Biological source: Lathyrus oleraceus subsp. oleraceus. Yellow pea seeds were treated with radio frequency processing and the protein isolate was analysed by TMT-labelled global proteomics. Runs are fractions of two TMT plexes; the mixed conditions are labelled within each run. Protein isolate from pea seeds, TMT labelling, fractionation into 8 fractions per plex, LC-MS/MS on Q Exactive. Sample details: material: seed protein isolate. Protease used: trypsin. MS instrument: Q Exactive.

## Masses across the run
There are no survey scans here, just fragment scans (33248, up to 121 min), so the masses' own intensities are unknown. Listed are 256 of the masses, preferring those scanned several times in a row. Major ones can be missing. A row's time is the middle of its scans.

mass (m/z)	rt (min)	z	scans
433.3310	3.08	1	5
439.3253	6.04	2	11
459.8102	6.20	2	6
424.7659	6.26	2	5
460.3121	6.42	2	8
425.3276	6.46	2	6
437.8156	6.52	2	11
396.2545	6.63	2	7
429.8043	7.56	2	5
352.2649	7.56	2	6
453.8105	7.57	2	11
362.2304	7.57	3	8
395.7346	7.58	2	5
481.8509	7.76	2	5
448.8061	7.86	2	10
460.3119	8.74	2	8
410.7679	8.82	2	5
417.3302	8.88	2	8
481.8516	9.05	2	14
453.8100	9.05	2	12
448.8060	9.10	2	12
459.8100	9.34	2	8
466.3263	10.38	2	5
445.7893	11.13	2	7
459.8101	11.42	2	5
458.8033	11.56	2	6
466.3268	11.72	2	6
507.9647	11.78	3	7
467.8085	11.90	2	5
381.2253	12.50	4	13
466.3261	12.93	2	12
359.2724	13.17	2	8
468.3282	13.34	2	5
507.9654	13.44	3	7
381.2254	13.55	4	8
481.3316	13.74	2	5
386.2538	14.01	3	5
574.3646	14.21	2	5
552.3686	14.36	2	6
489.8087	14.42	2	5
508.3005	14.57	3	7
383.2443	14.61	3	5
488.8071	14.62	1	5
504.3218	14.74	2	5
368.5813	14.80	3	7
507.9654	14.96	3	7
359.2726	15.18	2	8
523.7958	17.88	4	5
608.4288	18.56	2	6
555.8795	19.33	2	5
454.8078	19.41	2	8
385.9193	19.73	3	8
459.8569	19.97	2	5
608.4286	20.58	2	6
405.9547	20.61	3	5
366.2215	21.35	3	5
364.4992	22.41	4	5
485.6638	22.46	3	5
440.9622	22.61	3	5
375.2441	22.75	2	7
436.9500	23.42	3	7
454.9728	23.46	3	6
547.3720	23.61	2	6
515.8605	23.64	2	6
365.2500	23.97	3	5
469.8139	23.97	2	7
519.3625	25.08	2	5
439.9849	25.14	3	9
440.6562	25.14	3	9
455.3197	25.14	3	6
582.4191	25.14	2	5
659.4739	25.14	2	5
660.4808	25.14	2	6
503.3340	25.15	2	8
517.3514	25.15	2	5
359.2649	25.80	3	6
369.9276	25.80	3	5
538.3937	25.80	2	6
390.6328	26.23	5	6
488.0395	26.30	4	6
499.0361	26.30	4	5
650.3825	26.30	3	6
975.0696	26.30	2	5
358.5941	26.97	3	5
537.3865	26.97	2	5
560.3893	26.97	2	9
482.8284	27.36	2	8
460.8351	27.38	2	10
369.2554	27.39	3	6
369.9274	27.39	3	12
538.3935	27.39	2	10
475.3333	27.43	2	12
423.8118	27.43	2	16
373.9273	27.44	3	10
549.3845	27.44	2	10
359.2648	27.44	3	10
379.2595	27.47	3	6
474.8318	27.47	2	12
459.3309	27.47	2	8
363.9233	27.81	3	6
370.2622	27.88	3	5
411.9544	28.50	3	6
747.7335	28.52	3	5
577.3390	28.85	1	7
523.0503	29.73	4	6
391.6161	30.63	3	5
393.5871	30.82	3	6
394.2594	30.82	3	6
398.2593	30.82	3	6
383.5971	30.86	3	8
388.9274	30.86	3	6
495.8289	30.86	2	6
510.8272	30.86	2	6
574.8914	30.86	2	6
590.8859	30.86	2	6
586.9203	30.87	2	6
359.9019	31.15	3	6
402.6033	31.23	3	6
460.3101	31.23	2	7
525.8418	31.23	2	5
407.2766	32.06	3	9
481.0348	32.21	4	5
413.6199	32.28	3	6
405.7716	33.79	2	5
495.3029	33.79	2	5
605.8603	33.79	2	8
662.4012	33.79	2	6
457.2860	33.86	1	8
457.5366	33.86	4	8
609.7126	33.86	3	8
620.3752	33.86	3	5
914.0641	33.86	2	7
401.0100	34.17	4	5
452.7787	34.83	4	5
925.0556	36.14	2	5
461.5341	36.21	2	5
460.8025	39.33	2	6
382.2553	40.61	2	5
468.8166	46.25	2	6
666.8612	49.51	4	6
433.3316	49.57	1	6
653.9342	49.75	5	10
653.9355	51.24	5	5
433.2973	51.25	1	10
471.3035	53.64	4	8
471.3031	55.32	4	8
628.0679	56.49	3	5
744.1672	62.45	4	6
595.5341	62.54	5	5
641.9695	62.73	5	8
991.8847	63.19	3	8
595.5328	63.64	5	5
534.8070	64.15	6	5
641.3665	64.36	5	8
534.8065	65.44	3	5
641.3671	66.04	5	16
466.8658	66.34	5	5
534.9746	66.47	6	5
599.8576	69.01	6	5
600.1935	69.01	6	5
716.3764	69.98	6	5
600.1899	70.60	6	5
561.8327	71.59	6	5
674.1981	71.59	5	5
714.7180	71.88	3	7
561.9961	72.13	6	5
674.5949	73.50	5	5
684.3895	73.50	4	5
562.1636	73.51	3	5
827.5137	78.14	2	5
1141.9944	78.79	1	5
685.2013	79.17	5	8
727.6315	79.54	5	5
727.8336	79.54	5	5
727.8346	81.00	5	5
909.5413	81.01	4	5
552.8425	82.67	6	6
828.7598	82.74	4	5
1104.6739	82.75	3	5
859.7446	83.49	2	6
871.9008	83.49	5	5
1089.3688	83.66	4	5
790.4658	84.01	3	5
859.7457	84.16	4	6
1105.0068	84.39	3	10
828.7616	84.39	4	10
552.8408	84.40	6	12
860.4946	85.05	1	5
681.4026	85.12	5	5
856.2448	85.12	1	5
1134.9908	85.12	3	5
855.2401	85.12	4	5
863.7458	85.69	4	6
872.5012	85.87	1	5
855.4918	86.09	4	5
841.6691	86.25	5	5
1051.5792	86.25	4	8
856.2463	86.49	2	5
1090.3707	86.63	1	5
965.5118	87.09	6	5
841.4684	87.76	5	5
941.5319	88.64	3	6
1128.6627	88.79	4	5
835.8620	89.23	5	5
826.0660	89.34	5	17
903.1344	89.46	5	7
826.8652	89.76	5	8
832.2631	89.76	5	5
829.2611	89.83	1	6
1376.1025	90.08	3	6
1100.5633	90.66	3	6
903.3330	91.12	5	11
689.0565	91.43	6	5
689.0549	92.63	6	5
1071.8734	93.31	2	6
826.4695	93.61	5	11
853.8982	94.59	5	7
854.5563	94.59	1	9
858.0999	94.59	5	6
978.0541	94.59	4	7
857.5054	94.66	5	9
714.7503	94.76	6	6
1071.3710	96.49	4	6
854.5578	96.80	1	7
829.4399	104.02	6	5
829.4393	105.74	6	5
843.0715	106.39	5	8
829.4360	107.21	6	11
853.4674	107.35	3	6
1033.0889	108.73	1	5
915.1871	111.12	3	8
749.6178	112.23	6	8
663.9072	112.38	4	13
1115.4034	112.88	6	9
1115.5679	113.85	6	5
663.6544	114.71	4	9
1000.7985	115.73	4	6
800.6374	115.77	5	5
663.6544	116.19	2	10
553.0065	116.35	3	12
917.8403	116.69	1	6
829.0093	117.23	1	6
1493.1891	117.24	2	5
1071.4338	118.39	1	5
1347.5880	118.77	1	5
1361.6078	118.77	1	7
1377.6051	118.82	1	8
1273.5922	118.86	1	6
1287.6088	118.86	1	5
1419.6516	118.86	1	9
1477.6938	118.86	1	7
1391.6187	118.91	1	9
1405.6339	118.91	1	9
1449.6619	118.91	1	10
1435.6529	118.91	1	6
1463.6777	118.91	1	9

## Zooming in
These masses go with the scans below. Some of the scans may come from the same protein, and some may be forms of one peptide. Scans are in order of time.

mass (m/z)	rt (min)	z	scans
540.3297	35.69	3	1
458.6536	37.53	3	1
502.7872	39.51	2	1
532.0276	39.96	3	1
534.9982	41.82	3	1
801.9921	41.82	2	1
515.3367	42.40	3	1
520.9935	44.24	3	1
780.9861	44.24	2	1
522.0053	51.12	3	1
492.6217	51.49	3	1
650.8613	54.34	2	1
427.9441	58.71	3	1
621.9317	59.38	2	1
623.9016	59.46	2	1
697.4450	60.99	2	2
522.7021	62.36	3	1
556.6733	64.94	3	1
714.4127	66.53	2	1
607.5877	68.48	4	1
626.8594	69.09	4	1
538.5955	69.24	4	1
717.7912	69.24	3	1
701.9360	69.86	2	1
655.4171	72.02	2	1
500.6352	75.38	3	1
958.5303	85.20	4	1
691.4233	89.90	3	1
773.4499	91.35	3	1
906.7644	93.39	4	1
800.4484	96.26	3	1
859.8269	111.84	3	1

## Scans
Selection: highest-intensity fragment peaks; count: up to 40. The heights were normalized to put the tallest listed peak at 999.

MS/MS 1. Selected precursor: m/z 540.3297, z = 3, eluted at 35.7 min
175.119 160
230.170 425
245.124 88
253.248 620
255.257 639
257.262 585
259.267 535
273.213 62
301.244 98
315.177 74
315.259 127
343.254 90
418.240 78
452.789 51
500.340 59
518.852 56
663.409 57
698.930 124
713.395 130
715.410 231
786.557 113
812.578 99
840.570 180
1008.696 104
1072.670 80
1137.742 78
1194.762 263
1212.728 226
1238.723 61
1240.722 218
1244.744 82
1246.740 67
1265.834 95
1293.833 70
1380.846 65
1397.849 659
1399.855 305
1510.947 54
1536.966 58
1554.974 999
Peak labels:
- y(1), 175.119
- intact tag, 230.170
- y(2)-NH3, 245.124
- a(1), 315.259
- b(1), 343.254
- y(4), 418.240
- b(4)++, 452.789
- y(7), 715.410
- b(4)-CH4SO, 840.570
- y(8), 1072.670
- b(7)-CH4SO, 1137.742
- b(8)-CH4SO, 1194.762
- y(10)-CH4SO, 1212.728
- b(9)-CH4SO, 1293.833
Peptide matches:
1. [TMT6plex]-LGM[Oxidation]K[TMT6plex]PVTGVSR | 0.90

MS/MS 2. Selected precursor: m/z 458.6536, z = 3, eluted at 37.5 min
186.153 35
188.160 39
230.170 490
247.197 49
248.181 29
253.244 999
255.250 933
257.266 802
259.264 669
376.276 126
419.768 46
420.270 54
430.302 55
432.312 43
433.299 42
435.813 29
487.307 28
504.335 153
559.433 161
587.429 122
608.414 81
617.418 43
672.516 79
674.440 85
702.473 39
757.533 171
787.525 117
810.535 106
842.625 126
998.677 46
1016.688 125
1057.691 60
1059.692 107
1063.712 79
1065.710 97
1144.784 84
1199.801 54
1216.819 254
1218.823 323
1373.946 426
Peak labels:
- intact tag, 230.170
- y(1), 376.276
- y(2), 433.299
- b(4)++, 435.813
- y(3)-NH3, 487.307
- y(3), 504.335
- a(1), 559.433
- b(1), 587.429
- y(4), 617.418
- a(2), 672.516
- y(5), 674.440
- b(3), 757.533
- y(6), 787.525
- b(6), 998.677
- precursor, 1373.946
Peptide matches:
1. [TMT6plex]-K[TMT6plex]LGIAGK[TMT6plex] | 0.99

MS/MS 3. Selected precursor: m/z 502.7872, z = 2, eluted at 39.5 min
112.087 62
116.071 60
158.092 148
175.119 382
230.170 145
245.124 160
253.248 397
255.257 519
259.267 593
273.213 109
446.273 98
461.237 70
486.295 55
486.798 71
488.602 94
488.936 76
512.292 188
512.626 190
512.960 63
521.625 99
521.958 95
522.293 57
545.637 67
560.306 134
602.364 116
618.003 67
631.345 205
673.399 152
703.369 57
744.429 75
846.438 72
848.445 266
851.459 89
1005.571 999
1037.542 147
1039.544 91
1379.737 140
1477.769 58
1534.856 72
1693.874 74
Peak labels: none made
Peptide matches: no confident match

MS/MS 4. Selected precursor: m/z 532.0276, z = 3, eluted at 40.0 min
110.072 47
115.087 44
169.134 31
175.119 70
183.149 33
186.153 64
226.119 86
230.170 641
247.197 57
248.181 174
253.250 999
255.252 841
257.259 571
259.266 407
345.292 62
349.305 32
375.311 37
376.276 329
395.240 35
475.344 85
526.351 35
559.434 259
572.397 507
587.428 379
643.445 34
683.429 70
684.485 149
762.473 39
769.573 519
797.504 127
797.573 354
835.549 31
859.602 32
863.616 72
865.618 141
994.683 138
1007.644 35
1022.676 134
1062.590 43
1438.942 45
Peak labels:
- intact tag, 230.170
- y(1), 376.276
- y(2), 475.344
- precursor-NH3+++, 526.351
- a(1), 559.434
- y(3), 572.397
- b(1), 587.428
- y(4)-NH3, 683.429
- b(2), 684.485
- a(3), 769.573
- y(5), 797.504
- a(5), 994.683
- y(7), 1007.644
- b(5), 1022.676
Peptide matches:
1. [TMT6plex]-K[TMT6plex]PLPQPVK[TMT6plex] | 0.99

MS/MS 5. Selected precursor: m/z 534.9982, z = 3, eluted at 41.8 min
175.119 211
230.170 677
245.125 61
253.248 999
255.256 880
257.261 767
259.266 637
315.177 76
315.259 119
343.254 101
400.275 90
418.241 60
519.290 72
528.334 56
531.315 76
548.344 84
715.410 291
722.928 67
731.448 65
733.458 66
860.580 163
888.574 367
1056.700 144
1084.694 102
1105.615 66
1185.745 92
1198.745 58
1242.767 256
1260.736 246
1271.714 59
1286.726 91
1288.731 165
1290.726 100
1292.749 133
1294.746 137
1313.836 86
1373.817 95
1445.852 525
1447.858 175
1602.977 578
Relative to scan 1, the neutral mass is about 15.99 Da lighter. Recurring here: scan 1's b(1), y(1), y(4) and y(7).
Peak labels:
- y(1), 175.119
- intact tag, 230.170
- y(2)-NH3, 245.125
- a(1), 315.259
- b(1), 343.254
- b(2), 400.275
- y(4), 418.241
- y(5), 519.290
- b(3), 531.315
- y(7), 715.410
- a(4), 860.580
- b(4), 888.574
- a(6), 1056.700
- b(6), 1084.694
- b(7), 1185.745
- b(8), 1242.767
- y(10), 1260.736
- precursor, 1602.977
Peptide matches:
1. [TMT6plex]-LGMK[TMT6plex]PVTGVSR | 0.99

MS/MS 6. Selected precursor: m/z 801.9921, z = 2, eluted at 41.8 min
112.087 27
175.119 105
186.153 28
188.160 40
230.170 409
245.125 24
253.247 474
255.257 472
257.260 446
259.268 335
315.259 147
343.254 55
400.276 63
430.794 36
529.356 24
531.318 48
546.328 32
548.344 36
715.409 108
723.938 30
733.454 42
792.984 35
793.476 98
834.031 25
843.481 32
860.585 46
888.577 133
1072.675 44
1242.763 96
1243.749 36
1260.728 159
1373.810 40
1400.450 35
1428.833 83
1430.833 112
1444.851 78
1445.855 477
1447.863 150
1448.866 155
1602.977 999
The same neutral mass as scan 5, in a different charge state and at about the same time. The peaks in common include scan 5's b(1), b(2), b(3), b(4), b(8), y(1), y(7) and y(10).
Peak labels:
- immonium R-NH3, 112.087
- y(1), 175.119
- intact tag, 230.170
- y(2)-NH3, 245.125
- a(1), 315.259
- b(1), 343.254
- b(2), 400.276
- b(3), 531.318
- y(7), 715.409
- precursor-H2O++, 792.984
- precursor-NH3++, 793.476
- a(4), 860.585
- b(4), 888.577
- y(8), 1072.675
- b(8), 1242.763
- y(10), 1260.728
- precursor, 1602.977
Peptide matches:
1. [TMT6plex]-LGMK[TMT6plex]PVTGVSR | 0.99

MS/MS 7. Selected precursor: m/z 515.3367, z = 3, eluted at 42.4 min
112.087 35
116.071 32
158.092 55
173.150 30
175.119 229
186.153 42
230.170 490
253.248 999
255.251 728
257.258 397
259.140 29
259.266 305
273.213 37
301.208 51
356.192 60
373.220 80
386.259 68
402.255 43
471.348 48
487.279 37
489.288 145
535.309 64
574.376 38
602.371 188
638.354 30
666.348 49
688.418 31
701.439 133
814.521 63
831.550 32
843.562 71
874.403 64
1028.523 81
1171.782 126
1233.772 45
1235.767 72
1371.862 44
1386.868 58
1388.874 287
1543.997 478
Peak labels:
- immonium R-NH3, 112.087
- y(1)-NH3, 158.092
- y(1), 175.119
- intact tag, 230.170
- y(2)-NH3, 259.140
- a(1), 273.213
- b(1), 301.208
- y(3)-NH3, 356.192
- y(3), 373.220
- b(2), 402.255
- b(3), 489.288
- a(4), 574.376
- b(4), 602.371
- b(5), 701.439
- b(6), 814.521
- y(5), 843.562
- b(7), 1171.782
- precursor, 1543.997
Peptide matches:
1. [TMT6plex]-ATSLVLK[TMT6plex]PTR | 0.99

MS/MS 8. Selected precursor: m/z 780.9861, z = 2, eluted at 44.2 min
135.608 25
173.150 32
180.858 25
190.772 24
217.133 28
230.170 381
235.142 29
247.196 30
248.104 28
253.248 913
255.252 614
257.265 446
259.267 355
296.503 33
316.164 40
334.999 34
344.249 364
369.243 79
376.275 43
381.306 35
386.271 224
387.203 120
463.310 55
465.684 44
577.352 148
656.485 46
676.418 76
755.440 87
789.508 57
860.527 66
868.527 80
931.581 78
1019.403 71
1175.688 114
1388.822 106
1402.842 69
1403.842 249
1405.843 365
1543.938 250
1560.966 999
Peak labels:
- intact tag, 230.170
- y(1), 376.275
- b(1), 386.271
- y(2), 463.310
- y(4), 577.352
- y(5), 676.418
- b(5)-NH3, 755.440
- y(6), 789.508
- y(7), 860.527
- b(6)-NH3, 868.527
- y(8), 931.581
- y(10), 1175.688
- precursor, 1560.966
Peptide matches:
1. [TMT6plex]-RPFAAIVGGSK[TMT6plex] | 0.90

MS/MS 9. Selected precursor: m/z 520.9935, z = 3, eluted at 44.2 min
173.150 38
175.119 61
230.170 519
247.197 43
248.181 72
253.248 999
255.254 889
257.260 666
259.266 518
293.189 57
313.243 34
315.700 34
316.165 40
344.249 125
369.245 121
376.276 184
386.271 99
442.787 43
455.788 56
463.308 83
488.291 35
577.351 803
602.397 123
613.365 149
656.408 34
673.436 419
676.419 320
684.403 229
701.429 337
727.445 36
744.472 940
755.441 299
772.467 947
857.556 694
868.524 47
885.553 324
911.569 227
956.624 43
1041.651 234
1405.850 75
Same neutral mass as scan 8, in a different charge state and at about the same time. The peaks in common include scan 8's b(1), y(1), y(2), y(4) and y(5).
Peak labels:
- intact tag, 230.170
- b(3)++, 315.700
- internal PFA, 316.165
- y(1), 376.276
- b(1), 386.271
- y(2), 463.308
- y(4), 577.351
- a(3), 602.397
- b(3)-NH3, 613.365
- a(4), 673.436
- y(5), 676.419
- b(4)-NH3, 684.403
- b(4), 701.429
- a(5), 744.472
- b(5)-NH3, 755.441
- b(5), 772.467
- a(6), 857.556
- b(6)-NH3, 868.524
- b(6), 885.553
Peptide matches:
1. [TMT6plex]-RPFAAIVGGSK[TMT6plex] | 0.99

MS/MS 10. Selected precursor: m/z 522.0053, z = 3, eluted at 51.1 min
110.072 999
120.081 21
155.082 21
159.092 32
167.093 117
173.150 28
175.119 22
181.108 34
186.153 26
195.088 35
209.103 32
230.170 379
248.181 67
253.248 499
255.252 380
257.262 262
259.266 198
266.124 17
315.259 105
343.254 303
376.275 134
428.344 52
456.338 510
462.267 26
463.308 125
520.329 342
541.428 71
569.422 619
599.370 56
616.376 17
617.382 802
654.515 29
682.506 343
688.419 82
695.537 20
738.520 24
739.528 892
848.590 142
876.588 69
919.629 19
Peak labels:
- immonium H, 110.072
- internal PG, 155.082
- internal GH-CO, 167.093
- internal HA-CO, 181.108
- internal GH, 195.088
- internal HA, 209.103
- intact tag, 230.170
- internal GHA, 266.124
- a(1), 315.259
- b(1), 343.254
- y(1), 376.275
- a(2), 428.344
- b(2), 456.338
- y(2), 463.308
- y(3), 520.329
- a(3), 541.428
- b(3), 569.422
- y(4)-H2O, 599.370
- y(4), 617.382
- a(4), 654.515
- b(4), 682.506
- y(5), 688.419
- b(5), 739.528
- a(6), 848.590
- b(6), 876.588
Peptide matches:
1. [TMT6plex]-IILLGHAPGSK[TMT6plex] | 0.99

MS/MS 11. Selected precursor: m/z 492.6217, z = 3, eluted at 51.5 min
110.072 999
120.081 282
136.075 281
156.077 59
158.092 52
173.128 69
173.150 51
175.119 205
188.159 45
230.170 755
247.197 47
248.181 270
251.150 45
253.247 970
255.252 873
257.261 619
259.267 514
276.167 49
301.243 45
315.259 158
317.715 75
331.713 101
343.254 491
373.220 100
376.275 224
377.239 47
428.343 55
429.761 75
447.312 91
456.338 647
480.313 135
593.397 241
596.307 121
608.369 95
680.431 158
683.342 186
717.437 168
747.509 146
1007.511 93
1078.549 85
Peak labels:
- immonium H, 110.072
- intact tag, 230.170
- a(1), 315.259
- b(4)-H2O++, 331.713
- b(1), 343.254
- y(1), 376.275
- a(2), 428.343
- y(2), 447.312
- b(2), 456.338
- b(3), 593.397
- y(3), 596.307
- b(4), 680.431
- y(4), 683.342
Peptide matches:
1. [+229.1629]-LLHSLSC[+45.9877]AK[+229.1629] | 0.90

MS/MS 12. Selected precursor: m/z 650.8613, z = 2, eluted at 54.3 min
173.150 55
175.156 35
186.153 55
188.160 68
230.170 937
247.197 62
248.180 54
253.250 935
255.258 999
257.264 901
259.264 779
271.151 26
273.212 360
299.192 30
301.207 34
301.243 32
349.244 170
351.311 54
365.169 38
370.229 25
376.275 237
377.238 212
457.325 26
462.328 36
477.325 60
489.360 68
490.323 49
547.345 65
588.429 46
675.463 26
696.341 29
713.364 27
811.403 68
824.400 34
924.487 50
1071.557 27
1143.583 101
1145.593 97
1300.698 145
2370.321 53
Peak labels:
- intact tag, 230.170
- a(1), 349.244
- y(1), 376.275
- b(1), 377.238
- a(2), 462.328
- y(2), 477.325
- b(2), 490.323
- b(3), 547.345
- b(4), 696.341
- y(5), 811.403
- b(5), 824.400
- y(6), 924.487
Peptide matches:
1. [+229.1629]-FLGC[+45.9877]QTK[+229.1629] | 0.90

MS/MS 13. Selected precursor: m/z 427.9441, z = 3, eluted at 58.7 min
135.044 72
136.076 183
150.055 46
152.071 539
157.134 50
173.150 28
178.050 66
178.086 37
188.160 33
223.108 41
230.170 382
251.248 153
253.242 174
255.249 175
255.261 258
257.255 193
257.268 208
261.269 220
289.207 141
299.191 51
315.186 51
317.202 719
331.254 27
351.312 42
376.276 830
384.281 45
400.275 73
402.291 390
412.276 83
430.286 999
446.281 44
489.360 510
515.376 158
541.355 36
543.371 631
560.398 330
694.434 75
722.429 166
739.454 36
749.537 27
Peak labels:
- immonium Y, 136.076
- intact tag, 230.170
- a(1), 289.207
- b(1), 317.202
- y(1), 376.276
- a(2), 402.291
- b(2)-H2O, 412.276
- b(2), 430.286
- y(2), 489.360
- a(3), 515.376
- b(3), 543.371
- y(4)-NH3, 722.429
- y(4), 739.454
Peptide matches:
1. [TMT6plex]-SLLYSIK[TMT6plex] | 0.25
2. [TMT6plex]-SLYLSIK[TMT6plex] | 0.20
3. [TMT6plex]-SIYLSLK[TMT6plex] | 0.20
4. [TMT6plex]-SISLYLK[TMT6plex] | 0.05
5. something else | 0.30

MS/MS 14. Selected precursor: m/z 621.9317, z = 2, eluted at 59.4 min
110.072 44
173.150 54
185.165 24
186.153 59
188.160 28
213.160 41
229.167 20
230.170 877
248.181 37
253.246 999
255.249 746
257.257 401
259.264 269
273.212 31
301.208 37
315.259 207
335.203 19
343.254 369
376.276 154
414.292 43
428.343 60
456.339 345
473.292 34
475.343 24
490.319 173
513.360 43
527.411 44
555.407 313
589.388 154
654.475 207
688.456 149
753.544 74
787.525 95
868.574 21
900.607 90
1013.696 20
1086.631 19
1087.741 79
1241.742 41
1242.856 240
Peak labels:
- intact tag, 230.170
- a(1), 315.259
- b(1), 343.254
- y(1), 376.276
- a(2), 428.343
- b(2), 456.339
- y(2)-NH3, 473.292
- y(2), 490.319
- a(3), 527.411
- b(3), 555.407
- y(3), 589.388
- b(4), 654.475
- y(4), 688.456
- b(5), 753.544
- y(5), 787.525
- y(6), 900.607
- precursor, 1242.856
Peptide matches:
1. [TMT6plex]-LLVVVNK[TMT6plex] | 0.99

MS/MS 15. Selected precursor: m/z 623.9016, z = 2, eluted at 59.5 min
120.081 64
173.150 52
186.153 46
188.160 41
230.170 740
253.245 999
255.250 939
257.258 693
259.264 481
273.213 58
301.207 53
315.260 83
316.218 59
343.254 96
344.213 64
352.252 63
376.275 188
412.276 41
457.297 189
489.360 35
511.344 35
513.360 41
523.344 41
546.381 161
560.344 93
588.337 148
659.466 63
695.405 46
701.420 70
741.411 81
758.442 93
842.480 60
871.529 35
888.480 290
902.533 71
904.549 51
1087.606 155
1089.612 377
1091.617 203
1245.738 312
Peak labels:
- intact tag, 230.170
- a(1), 315.260
- b(1), 343.254
- y(1), 376.275
- b(2), 457.297
- y(2), 489.360
- y(3), 546.381
- a(3), 560.344
- b(3), 588.337
- y(4), 659.466
- b(4), 701.420
- b(5)-NH3, 741.411
- b(5), 758.442
- b(6), 871.529
- y(6), 904.549
Peptide matches:
1. [TMT6plex]-LNMIGIK[TMT6plex] | 0.99

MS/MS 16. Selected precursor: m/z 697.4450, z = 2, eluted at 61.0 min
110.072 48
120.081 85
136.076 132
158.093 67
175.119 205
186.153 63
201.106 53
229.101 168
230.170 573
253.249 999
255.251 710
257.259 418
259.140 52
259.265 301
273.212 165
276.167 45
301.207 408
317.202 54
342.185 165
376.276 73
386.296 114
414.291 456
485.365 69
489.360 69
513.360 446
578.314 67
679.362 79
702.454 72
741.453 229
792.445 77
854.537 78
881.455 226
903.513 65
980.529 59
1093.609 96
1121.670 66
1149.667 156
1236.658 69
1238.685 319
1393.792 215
Peak labels:
- immonium F, 120.081
- intact tag, 230.170
- b(1), 317.202
- y(1), 376.276
- y(2), 489.360
- b(3), 578.314
- b(4), 679.362
- b(5), 792.445
Peptide matches:
1. [TMT6plex]-SFNTIILK[TMT6plex] | 0.90
Probably co-isolated: [TMT6plex]-ALVPMIYTTR/2 at m/z 697.41, with y(1) 175.119, y(2) 276.167, b(2) 414.291, b(3) 513.360, b(5) 741.453, b(6) 854.537, y(7) 881.455, y(8) 980.529, y(9) 1093.609

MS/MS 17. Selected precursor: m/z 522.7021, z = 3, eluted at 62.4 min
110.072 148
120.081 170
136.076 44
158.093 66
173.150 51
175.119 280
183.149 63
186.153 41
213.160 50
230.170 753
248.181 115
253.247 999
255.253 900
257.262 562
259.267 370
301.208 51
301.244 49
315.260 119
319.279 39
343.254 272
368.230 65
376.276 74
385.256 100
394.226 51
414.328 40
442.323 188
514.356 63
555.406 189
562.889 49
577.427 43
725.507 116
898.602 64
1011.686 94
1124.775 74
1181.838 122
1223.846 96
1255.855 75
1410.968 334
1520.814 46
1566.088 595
Peak labels:
- y(1)-NH3, 158.093
- y(1), 175.119
- intact tag, 230.170
- a(1), 315.260
- b(1), 343.254
- y(3)-NH3, 368.230
- y(3), 385.256
- a(2), 414.328
- b(2), 442.323
- internal GVK[TMT6plex], 514.356
- b(3), 555.406
- y(8)++, 562.889
- b(5), 725.507
- y(6), 898.602
- y(7), 1011.686
- y(8), 1124.775
- b(7), 1181.838
- y(9), 1223.846
- precursor, 1566.088
Peptide matches:
1. [TMT6plex]-LVLLGVK[TMT6plex]PIR | 0.99

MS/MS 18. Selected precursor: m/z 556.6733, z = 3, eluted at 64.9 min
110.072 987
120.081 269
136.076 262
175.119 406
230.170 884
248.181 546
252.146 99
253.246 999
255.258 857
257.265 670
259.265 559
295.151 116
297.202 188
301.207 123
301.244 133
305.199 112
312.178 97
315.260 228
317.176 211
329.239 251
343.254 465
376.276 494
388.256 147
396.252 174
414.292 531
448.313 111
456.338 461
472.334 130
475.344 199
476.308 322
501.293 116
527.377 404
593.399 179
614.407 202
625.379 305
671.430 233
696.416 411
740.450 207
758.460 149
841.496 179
Peak labels:
- immonium H, 110.072
- y(1), 175.119
- intact tag, 230.170
- y(2)-NH3, 295.151
- y(2), 312.178
- a(1), 315.260
- b(1), 343.254
- y(7)-H2O++, 396.252
- b(2), 414.292
- b(3), 527.377
- b(4), 614.407
- y(5), 625.379
- b(5), 671.430
- y(6), 696.416
- b(6)-H2O, 740.450
- b(6), 758.460
- b(7)-H2O, 841.496
Peptide matches:
1. [TMT6plex]-IAISGSTLASLIHR | 0.99

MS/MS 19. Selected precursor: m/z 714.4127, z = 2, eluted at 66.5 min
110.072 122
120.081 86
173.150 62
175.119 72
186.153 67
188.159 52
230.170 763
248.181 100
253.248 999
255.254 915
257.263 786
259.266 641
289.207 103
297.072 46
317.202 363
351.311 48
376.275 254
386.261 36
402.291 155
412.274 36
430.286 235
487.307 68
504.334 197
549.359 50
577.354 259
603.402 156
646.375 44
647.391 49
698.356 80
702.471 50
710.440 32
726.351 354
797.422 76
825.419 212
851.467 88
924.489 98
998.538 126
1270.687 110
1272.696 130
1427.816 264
Peak labels:
- immonium F, 120.081
- intact tag, 230.170
- a(1), 289.207
- b(1), 317.202
- y(1), 376.275
- a(2), 402.291
- b(2)-H2O, 412.274
- b(2), 430.286
- y(2)-NH3, 487.307
- y(2), 504.334
- a(3), 549.359
- b(3), 577.354
- y(3), 603.402
- a(4), 698.356
- y(4), 702.471
- b(4), 726.351
- a(5), 797.422
- b(5), 825.419
- y(5), 851.467
- b(6), 924.489
- y(6), 998.538
- precursor, 1427.816
Peptide matches:
1. [+229.1629]-SIFC[+45.9877]VVQK[+229.1629] | 0.90

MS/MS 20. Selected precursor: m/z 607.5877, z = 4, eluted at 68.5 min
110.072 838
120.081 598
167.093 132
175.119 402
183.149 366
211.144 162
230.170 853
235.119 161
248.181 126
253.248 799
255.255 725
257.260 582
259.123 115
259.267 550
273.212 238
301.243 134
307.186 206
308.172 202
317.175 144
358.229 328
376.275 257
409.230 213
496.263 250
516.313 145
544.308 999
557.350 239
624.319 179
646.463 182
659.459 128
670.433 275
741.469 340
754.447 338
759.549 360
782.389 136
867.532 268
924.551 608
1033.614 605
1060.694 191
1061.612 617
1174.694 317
Peak labels: none made
Peptide matches: no peptide assigned

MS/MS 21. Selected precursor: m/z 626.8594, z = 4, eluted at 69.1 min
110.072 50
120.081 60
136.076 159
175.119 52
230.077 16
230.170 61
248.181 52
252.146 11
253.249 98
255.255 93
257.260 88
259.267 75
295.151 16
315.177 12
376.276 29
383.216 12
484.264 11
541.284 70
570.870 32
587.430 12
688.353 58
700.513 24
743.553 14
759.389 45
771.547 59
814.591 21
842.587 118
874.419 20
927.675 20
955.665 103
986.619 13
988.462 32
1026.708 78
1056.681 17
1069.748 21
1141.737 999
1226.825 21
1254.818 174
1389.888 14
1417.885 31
Peak labels:
- immonium H, 110.072
- immonium F, 120.081
- immonium Y, 136.076
- y(1), 175.119
- internal ND, 230.077
- intact tag, 230.170
- y(2)-NH3, 295.151
- y(3), 383.216
- y(4), 484.264
- y(5), 541.284
- b(1), 587.430
- y(6), 688.353
- b(2), 700.513
- a(3), 743.553
- y(7), 759.389
- b(3), 771.547
- a(4), 814.591
- b(4), 842.587
- y(8), 874.419
- a(5), 927.675
- b(5), 955.665
- y(9), 988.462
- b(6), 1026.708
- b(7), 1141.737
- a(8), 1226.825
- b(8), 1254.818
- a(9), 1389.888
- b(9), 1417.885
Peptide matches:
1. [TMT6plex]-K[TMT6plex]LAALADLYVNDAFGTAHR | 0.99

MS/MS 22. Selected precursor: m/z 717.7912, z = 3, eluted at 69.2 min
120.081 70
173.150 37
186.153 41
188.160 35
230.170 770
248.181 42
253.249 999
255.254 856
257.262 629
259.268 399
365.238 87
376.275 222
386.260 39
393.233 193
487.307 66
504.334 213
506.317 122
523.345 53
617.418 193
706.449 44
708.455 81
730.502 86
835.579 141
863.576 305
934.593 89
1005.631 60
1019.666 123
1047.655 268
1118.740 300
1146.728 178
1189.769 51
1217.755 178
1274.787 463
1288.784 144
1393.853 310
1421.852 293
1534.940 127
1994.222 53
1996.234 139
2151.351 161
Peak labels:
- immonium F, 120.081
- intact tag, 230.170
- a(1), 365.238
- y(1), 376.275
- b(1), 393.233
- y(2)-NH3, 487.307
- y(2), 504.334
- b(2), 506.317
- y(3), 617.418
- y(4), 730.502
- a(3), 835.579
- b(3), 863.576
- y(6), 934.593
- y(7), 1005.631
- a(5), 1019.666
- b(5), 1047.655
- a(6), 1118.740
- b(6), 1146.728
- a(7), 1189.769
- b(7), 1217.755
- b(8), 1274.787
- y(10), 1288.784
- a(9), 1393.853
- b(9), 1421.852
- b(10), 1534.940
- precursor, 2151.351
Peptide matches:
1. [TMT6plex]-YLK[TMT6plex]PSVAGFLLQK[TMT6plex] | 0.99

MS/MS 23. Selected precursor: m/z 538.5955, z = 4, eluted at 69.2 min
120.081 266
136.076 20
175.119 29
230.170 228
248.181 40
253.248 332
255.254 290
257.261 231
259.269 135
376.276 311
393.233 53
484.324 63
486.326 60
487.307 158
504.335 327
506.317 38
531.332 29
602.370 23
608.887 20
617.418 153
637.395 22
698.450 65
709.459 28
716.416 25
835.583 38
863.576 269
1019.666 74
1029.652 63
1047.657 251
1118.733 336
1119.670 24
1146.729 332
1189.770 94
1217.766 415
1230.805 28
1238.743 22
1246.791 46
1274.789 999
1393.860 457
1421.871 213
Same neutral mass as scan 22, in a different charge state and at about the same time. The peaks in common include scan 22's b(3), b(5), b(6), b(7), b(8), y(1), y(2) and y(3).
Peak labels:
- immonium F, 120.081
- immonium Y, 136.076
- intact tag, 230.170
- y(1), 376.276
- b(1), 393.233
- y(2)-H2O, 486.326
- y(2)-NH3, 487.307
- y(2), 504.335
- b(2), 506.317
- y(3), 617.418
- a(3), 835.583
- b(3), 863.576
- a(5), 1019.666
- b(5)-H2O, 1029.652
- b(5), 1047.657
- a(6), 1118.733
- b(6), 1146.729
- a(7), 1189.770
- b(7), 1217.766
- a(8), 1246.791
- b(8), 1274.789
Peptide matches:
1. [TMT6plex]-YLK[TMT6plex]PSVAGFLLQK[TMT6plex] | 0.99

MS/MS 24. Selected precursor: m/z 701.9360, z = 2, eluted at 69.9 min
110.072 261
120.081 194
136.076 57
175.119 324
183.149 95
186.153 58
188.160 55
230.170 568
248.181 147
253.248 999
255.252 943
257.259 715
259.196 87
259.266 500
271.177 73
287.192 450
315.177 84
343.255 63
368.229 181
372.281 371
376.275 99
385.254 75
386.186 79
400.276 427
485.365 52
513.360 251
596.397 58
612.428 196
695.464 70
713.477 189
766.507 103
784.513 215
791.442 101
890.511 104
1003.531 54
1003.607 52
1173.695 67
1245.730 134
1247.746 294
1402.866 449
Peak labels:
- immonium F, 120.081
- y(1), 175.119
- intact tag, 230.170
- a(1), 259.196
- y(2)-NH3, 271.177
- b(1), 287.192
- y(3)-NH3, 368.229
- a(2), 372.281
- y(3), 385.254
- b(2), 400.276
- a(3), 485.365
- b(3), 513.360
- b(4), 612.428
- b(5)-H2O, 695.464
- b(5), 713.477
- b(6)-H2O, 766.507
- b(6), 784.513
- y(7), 791.442
- y(8), 890.511
- precursor, 1402.866
Peptide matches:
1. [TMT6plex]-GIIVTAFSPLR | 0.99

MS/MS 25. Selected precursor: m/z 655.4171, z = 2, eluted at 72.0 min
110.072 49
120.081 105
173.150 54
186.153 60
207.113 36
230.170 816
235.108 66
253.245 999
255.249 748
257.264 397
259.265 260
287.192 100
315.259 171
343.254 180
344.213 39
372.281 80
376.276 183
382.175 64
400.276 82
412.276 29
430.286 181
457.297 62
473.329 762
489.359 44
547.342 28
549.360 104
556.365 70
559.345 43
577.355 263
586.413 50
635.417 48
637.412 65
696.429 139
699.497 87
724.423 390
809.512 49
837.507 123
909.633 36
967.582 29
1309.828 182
Peak labels:
- immonium F, 120.081
- intact tag, 230.170
- a(1), 315.259
- b(1), 343.254
- y(1), 376.276
- internal SFF, 382.175
- b(2)-H2O, 412.276
- b(2), 430.286
- y(2), 473.329
- a(3), 549.360
- b(3)-H2O, 559.345
- b(3), 577.355
- y(3), 586.413
- a(4), 696.429
- b(4), 724.423
- a(5), 809.512
- b(5), 837.507
- y(6), 967.582
- precursor, 1309.828
Peptide matches:
1. [TMT6plex]-ISFFIPK[TMT6plex] | 0.90

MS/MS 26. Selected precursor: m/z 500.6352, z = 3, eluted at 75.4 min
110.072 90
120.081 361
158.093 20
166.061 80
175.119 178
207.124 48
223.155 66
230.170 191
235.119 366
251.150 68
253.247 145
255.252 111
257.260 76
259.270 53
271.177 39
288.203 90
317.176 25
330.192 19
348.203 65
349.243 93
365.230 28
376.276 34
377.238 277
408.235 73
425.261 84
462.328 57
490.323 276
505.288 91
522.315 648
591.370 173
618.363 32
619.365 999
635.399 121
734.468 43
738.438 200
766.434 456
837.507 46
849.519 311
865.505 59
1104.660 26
Peak labels:
- immonium H, 110.072
- immonium F, 120.081
- y(1)-NH3, 158.093
- y(1), 175.119
- internal PH-CO, 207.124
- internal HI-CO, 223.155
- intact tag, 230.170
- internal PH, 235.119
- internal HI, 251.150
- y(2)-NH3, 271.177
- y(2), 288.203
- internal LPH, 348.203
- a(1), 349.243
- b(1), 377.238
- y(3)-NH3, 408.235
- y(3), 425.261
- a(2), 462.328
- b(2), 490.323
- y(4)-NH3, 505.288
- y(4), 522.315
- a(3), 591.370
- b(3), 619.365
- y(5), 635.399
- y(6), 734.468
- a(4), 738.438
- b(4), 766.434
- a(5), 837.507
- b(5), 865.505
Peptide matches:
1. [TMT6plex]-FLEFVLPHIR | 0.99

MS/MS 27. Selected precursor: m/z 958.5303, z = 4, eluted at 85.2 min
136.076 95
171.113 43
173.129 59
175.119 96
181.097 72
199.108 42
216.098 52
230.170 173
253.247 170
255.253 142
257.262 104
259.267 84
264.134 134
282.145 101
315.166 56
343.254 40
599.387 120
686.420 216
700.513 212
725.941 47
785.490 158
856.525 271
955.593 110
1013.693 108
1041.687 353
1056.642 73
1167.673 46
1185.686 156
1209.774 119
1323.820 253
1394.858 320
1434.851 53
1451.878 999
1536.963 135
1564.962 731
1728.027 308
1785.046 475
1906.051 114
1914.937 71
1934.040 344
Peak labels:
- immonium Y, 136.076
- internal GL, 171.113
- y(1), 175.119
- internal PT-H2O, 181.097
- internal PT, 199.108
- internal TN, 216.098
- intact tag, 230.170
- internal VTN, 315.166
- b(1), 343.254
- y(5), 599.387
- y(6), 686.420
- b(2), 700.513
- y(7), 785.490
- y(8), 856.525
- y(9), 955.593
- a(5), 1013.693
- b(5), 1041.687
- y(10), 1056.642
- y(11)-H2O, 1167.673
- y(11), 1185.686
- b(7), 1209.774
- b(8), 1323.820
- b(9), 1394.858
- b(10)-NH3, 1434.851
- b(10), 1451.878
- a(11), 1536.963
- b(11), 1564.962
- b(12), 1728.027
- b(13), 1785.046
- a(14), 1906.051
- b(14), 1934.040
Peptide matches:
1. [+229.1629]-LK[+229.1629]PPFPANAGLYGC[+45.9877]PTTVTNVETVAVSPTILR | 0.90

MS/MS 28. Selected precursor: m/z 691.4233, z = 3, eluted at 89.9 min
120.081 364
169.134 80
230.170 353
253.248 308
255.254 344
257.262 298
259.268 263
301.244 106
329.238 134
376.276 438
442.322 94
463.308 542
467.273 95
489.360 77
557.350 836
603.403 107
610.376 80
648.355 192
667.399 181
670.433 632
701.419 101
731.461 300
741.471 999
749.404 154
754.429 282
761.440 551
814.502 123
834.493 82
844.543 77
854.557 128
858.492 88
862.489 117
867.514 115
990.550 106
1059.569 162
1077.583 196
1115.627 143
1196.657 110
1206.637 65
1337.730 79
Peak labels:
- immonium F, 120.081
- intact tag, 230.170
- y(1), 376.276
- y(2), 489.360
- y(3), 603.403
- b(4), 648.355
- y(5), 731.461
- b(5), 761.440
- y(6), 844.543
- b(6), 858.492
- b(9), 1115.627
Peptide matches:
1. [TMT6plex]-DVGFLPISGLIGANLK[TMT6plex] | 0.98

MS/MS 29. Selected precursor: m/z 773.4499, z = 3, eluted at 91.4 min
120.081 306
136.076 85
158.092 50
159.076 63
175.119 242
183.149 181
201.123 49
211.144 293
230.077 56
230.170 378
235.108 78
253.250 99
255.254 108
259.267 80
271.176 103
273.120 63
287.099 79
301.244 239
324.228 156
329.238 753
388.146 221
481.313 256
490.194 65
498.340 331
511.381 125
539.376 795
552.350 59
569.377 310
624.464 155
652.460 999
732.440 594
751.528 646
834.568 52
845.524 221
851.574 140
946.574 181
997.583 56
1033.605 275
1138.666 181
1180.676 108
Peak labels:
- immonium F, 120.081
- immonium Y, 136.076
- y(1)-NH3, 158.092
- internal TG, 159.076
- y(1), 175.119
- internal PI-CO, 183.149
- internal VT, 201.123
- internal PI, 211.144
- internal ND, 230.077
- intact tag, 230.170
- internal FS, 235.108
- y(2)-NH3, 271.176
- internal TGN, 273.120
- internal GND, 287.099
- a(1), 301.244
- internal PII, 324.228
- b(1), 329.238
- internal TGND, 388.146
- y(4)-NH3, 481.313
- y(4), 498.340
- a(3), 511.381
- b(3), 539.376
- y(5)-NH3, 552.350
- y(5), 569.377
- a(4), 624.464
- b(4), 652.460
- y(6), 732.440
- b(5), 751.528
- b(6)-H2O, 834.568
- y(7), 845.524
- y(8), 946.574
- y(9), 1033.605
- b(9), 1138.666
- y(10), 1180.676
Peptide matches:
1. [TMT6plex]-VPIIVTGNDFSTLYAPLIR | 0.99

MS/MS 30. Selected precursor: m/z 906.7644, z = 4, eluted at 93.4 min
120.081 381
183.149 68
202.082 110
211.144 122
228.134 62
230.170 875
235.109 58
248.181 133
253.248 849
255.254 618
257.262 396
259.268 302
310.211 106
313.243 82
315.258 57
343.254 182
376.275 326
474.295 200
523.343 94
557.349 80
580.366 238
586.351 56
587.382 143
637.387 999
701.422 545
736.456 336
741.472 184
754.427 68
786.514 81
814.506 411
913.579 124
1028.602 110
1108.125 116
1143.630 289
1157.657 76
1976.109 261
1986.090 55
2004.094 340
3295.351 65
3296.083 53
Peak labels:
- immonium F, 120.081
- internal PL-CO, 183.149
- internal NS, 202.082
- internal PL, 211.144
- internal LN, 228.134
- intact tag, 230.170
- internal PLV, 310.211
- a(1), 315.258
- b(1), 343.254
- y(1), 376.275
- b(2), 474.295
- y(2), 523.343
- y(3), 580.366
- internal NNK[TMT6plex], 586.351
- b(3), 587.382
- y(4), 637.387
- b(4), 701.422
- y(5), 736.456
- a(5), 786.514
- b(5), 814.506
- b(6), 913.579
- b(7), 1028.602
- b(8), 1143.630
- a(13), 1976.109
- b(13)-H2O, 1986.090
- b(13), 2004.094
Peptide matches:
1. [TMT6plex]-LMLNLVDDFQNNK[TMT6plex]PLVLNSNFVGGFK[TMT6plex] | 0.99

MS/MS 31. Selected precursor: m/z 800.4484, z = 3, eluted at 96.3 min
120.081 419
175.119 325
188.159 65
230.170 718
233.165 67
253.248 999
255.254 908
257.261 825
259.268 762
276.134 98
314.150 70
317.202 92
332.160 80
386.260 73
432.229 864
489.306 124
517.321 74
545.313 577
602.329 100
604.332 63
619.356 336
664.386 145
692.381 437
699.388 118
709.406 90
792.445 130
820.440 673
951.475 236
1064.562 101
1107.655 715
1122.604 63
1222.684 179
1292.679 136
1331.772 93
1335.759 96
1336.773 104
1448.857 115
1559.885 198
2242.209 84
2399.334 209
Peak labels:
- immonium F, 120.081
- y(1), 175.119
- intact tag, 230.170
- internal FQ, 276.134
- internal PSF-H2O, 314.150
- b(1), 317.202
- internal PSF, 332.160
- b(2), 432.229
- internal MK[TMT6plex], 489.306
- a(3), 517.321
- b(3), 545.313
- y(5)-NH3, 602.329
- internal DMK[TMT6plex], 604.332
- y(5), 619.356
- a(4), 664.386
- b(4), 692.381
- a(5), 792.445
- b(5), 820.440
- b(6), 951.475
- b(7), 1064.562
- y(7), 1107.655
- y(8), 1222.684
- b(9), 1292.679
- y(9), 1335.759
- y(9) isotope, 1336.773
- y(10), 1448.857
- precursor, 2399.334
Peptide matches:
1. [TMT6plex]-SDLFQMLLDMK[TMT6plex]PSFIR | 0.99

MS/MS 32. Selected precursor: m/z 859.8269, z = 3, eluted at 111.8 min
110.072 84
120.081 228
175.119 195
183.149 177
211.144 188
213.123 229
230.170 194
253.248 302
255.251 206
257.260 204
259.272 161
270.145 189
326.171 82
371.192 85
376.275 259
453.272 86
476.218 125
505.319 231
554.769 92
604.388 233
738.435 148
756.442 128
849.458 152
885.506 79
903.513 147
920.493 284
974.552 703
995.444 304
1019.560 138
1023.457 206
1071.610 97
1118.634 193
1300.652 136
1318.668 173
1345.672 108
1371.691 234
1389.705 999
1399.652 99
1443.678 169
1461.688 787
Peak labels:
- immonium F, 120.081
- intact tag, 230.170
- y(1), 376.275
- internal PIIE, 453.272
- y(2), 505.319
- y(3), 604.388
- b(6)-H2O, 738.435
- b(6), 756.442
- b(7)-H2O, 885.506
- b(7), 903.513
- b(8), 974.552
- b(9), 1071.610
Peptide matches:
1. [TMT6plex]-LAGPTSFAPIIEMAMTIVEK[TMT6plex] | 0.90

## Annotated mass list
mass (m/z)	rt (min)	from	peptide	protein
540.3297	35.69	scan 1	[TMT6plex]-LGM[Oxidation]K[TMT6plex]PVTGVSR	NAC-A/B domain-containing protein (A0A9D4XU61)
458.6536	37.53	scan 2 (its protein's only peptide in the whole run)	[TMT6plex]-K[TMT6plex]LGIAGK[TMT6plex]	Uncharacterized protein (A0A9D4XKM6) (rests on one peptide)
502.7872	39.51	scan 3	unlabelled	-
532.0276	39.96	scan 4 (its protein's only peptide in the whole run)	[TMT6plex]-K[TMT6plex]PLPQPVK[TMT6plex]	Activator of Hsp90 ATPase AHSA1-like N-terminal domain-containing protein (A0A9D4XU02) (rests on one peptide)
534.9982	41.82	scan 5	[TMT6plex]-LGMK[TMT6plex]PVTGVSR	NAC-A/B domain-containing protein (A0A9D4XU61)
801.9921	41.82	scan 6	[TMT6plex]-LGMK[TMT6plex]PVTGVSR	NAC-A/B domain-containing protein (A0A9D4XU61)
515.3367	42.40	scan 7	[TMT6plex]-ATSLVLK[TMT6plex]PTR	Probable glucan 1,3-alpha-glucosidase (A0A9D5AGN1)
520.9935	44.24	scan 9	[TMT6plex]-RPFAAIVGGSK[TMT6plex]	Phosphoglycerate kinase (A0A9D5B9J8)
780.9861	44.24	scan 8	[TMT6plex]-RPFAAIVGGSK[TMT6plex]	Phosphoglycerate kinase (A0A9D5B9J8)
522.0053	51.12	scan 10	[TMT6plex]-IILLGHAPGSK[TMT6plex]	Probable glucan 1,3-alpha-glucosidase (A0A9D5AGN1)
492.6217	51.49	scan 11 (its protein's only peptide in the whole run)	[+229.1629]-LLHSLSC[+45.9877]AK[+229.1629]	Cullin-1 (A0A9D4X941) (rests on one peptide)
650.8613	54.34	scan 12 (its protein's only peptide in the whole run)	[+229.1629]-FLGC[+45.9877]QTK[+229.1629]	Ferredoxin-like protein (A0A9D4WNI8) (rests on one peptide)
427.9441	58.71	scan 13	[TMT6plex]-SLLYSIK[TMT6plex] (only a guess)	-
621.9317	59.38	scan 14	[TMT6plex]-LLVVVNK[TMT6plex]	Tr-type G domain-containing protein (A0A9D4YPZ0)
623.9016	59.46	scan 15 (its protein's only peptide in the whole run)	[TMT6plex]-LNMIGIK[TMT6plex]	T-complex protein 1 subunit eta (A0A9D4YAC2) (rests on one peptide)
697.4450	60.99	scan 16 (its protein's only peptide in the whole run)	[TMT6plex]-SFNTIILK[TMT6plex]	Calcium-binding protein cml21 (A0A9D4XH71) (rests on one peptide)
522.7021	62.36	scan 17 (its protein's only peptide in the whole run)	[TMT6plex]-LVLLGVK[TMT6plex]PIR	ATP-dependent helicase NAM7 (A0A9D4YHA8) (rests on one peptide)
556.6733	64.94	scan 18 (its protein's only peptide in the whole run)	[TMT6plex]-IAISGSTLASLIHR	Uncharacterized protein (A0A9D4VZ66) (rests on one peptide)
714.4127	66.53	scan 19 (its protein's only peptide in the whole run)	[+229.1629]-SIFC[+45.9877]VVQK[+229.1629]	Co-chaperone protein p23 (A0A9D5A8A6) (rests on one peptide)
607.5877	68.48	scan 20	unlabelled	-
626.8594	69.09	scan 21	[TMT6plex]-K[TMT6plex]LAALADLYVNDAFGTAHR	Phosphoglycerate kinase (A0A9D5B9J8)
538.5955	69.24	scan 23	[TMT6plex]-YLK[TMT6plex]PSVAGFLLQK[TMT6plex]	Phosphoglycerate kinase (A0A9D5B9J8)
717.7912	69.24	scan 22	[TMT6plex]-YLK[TMT6plex]PSVAGFLLQK[TMT6plex]	Phosphoglycerate kinase (A0A9D5B9J8)
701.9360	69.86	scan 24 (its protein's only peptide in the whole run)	[TMT6plex]-GIIVTAFSPLR	NADP-dependent oxidoreductase domain-containing protein (A0A9D4WP95) (rests on one peptide)
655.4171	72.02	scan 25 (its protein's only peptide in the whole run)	[TMT6plex]-ISFFIPK[TMT6plex]	Cyanidin 3-O-galactoside 2''-O-xylosyltransferase FGGT1 (A0A9D5AJE6) (rests on one peptide)
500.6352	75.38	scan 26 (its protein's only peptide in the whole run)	[TMT6plex]-FLEFVLPHIR	Enoyl reductase (ER) domain-containing protein (A0A9D4XML2) (rests on one peptide)
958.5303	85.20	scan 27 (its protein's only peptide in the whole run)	[+229.1629]-LK[+229.1629]PPFPANAGLYGC[+45.9877]PTTVTNVETVAVSPTILR	NADH dehydrogenase [ubiquinone] flavoprotein 1, mitochondrial (A0A9D5A4S4) (rests on one peptide)
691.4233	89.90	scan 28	[TMT6plex]-DVGFLPISGLIGANLK[TMT6plex]	Tr-type G domain-containing protein (A0A9D4YPZ0)
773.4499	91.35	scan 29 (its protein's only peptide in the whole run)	[TMT6plex]-VPIIVTGNDFSTLYAPLIR	Ribulose bisphosphate carboxylase/oxygenase activase, chloroplastic (A0A9D5AH20) (rests on one peptide)
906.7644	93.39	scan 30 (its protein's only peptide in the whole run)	[TMT6plex]-LMLNLVDDFQNNK[TMT6plex]PLVLNSNFVGGFK[TMT6plex]	Puromycin-sensitive aminopeptidase (A0A9D4ZV57) (rests on one peptide)
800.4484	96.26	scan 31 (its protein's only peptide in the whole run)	[TMT6plex]-SDLFQMLLDMK[TMT6plex]PSFIR	Aspartate-semialdehyde dehydrogenase-like protein (A0A9D4XWN3) (rests on one peptide)
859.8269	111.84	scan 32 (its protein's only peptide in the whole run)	[TMT6plex]-LAGPTSFAPIIEMAMTIVEK[TMT6plex]	E3 ubiquitin-protein ligase rglg2 (A0A9D4VKU5) (rests on one peptide)

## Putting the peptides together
- Scans 7 and 10: 2 peptides of Probable glucan 1,3-alpha-glucosidase (KIW84_051910, A0A9D5AGN1). These scans cover residues 226-235 and 857-867 of its 914 residues.
- Scans 8, 9, 21, 22 and 23: 3 peptides of Phosphoglycerate kinase (KIW84_010283, A0A9D5B9J8). These scans cover residues 211-229, 240-252 and 266-276 of its 480 residues.
- Scans 14 and 28: 2 peptides of Tr-type G domain-containing protein (KIW84_010849, A0A9D4YPZ0). These scans cover residues 236-242 and 276-291 of its 519 residues.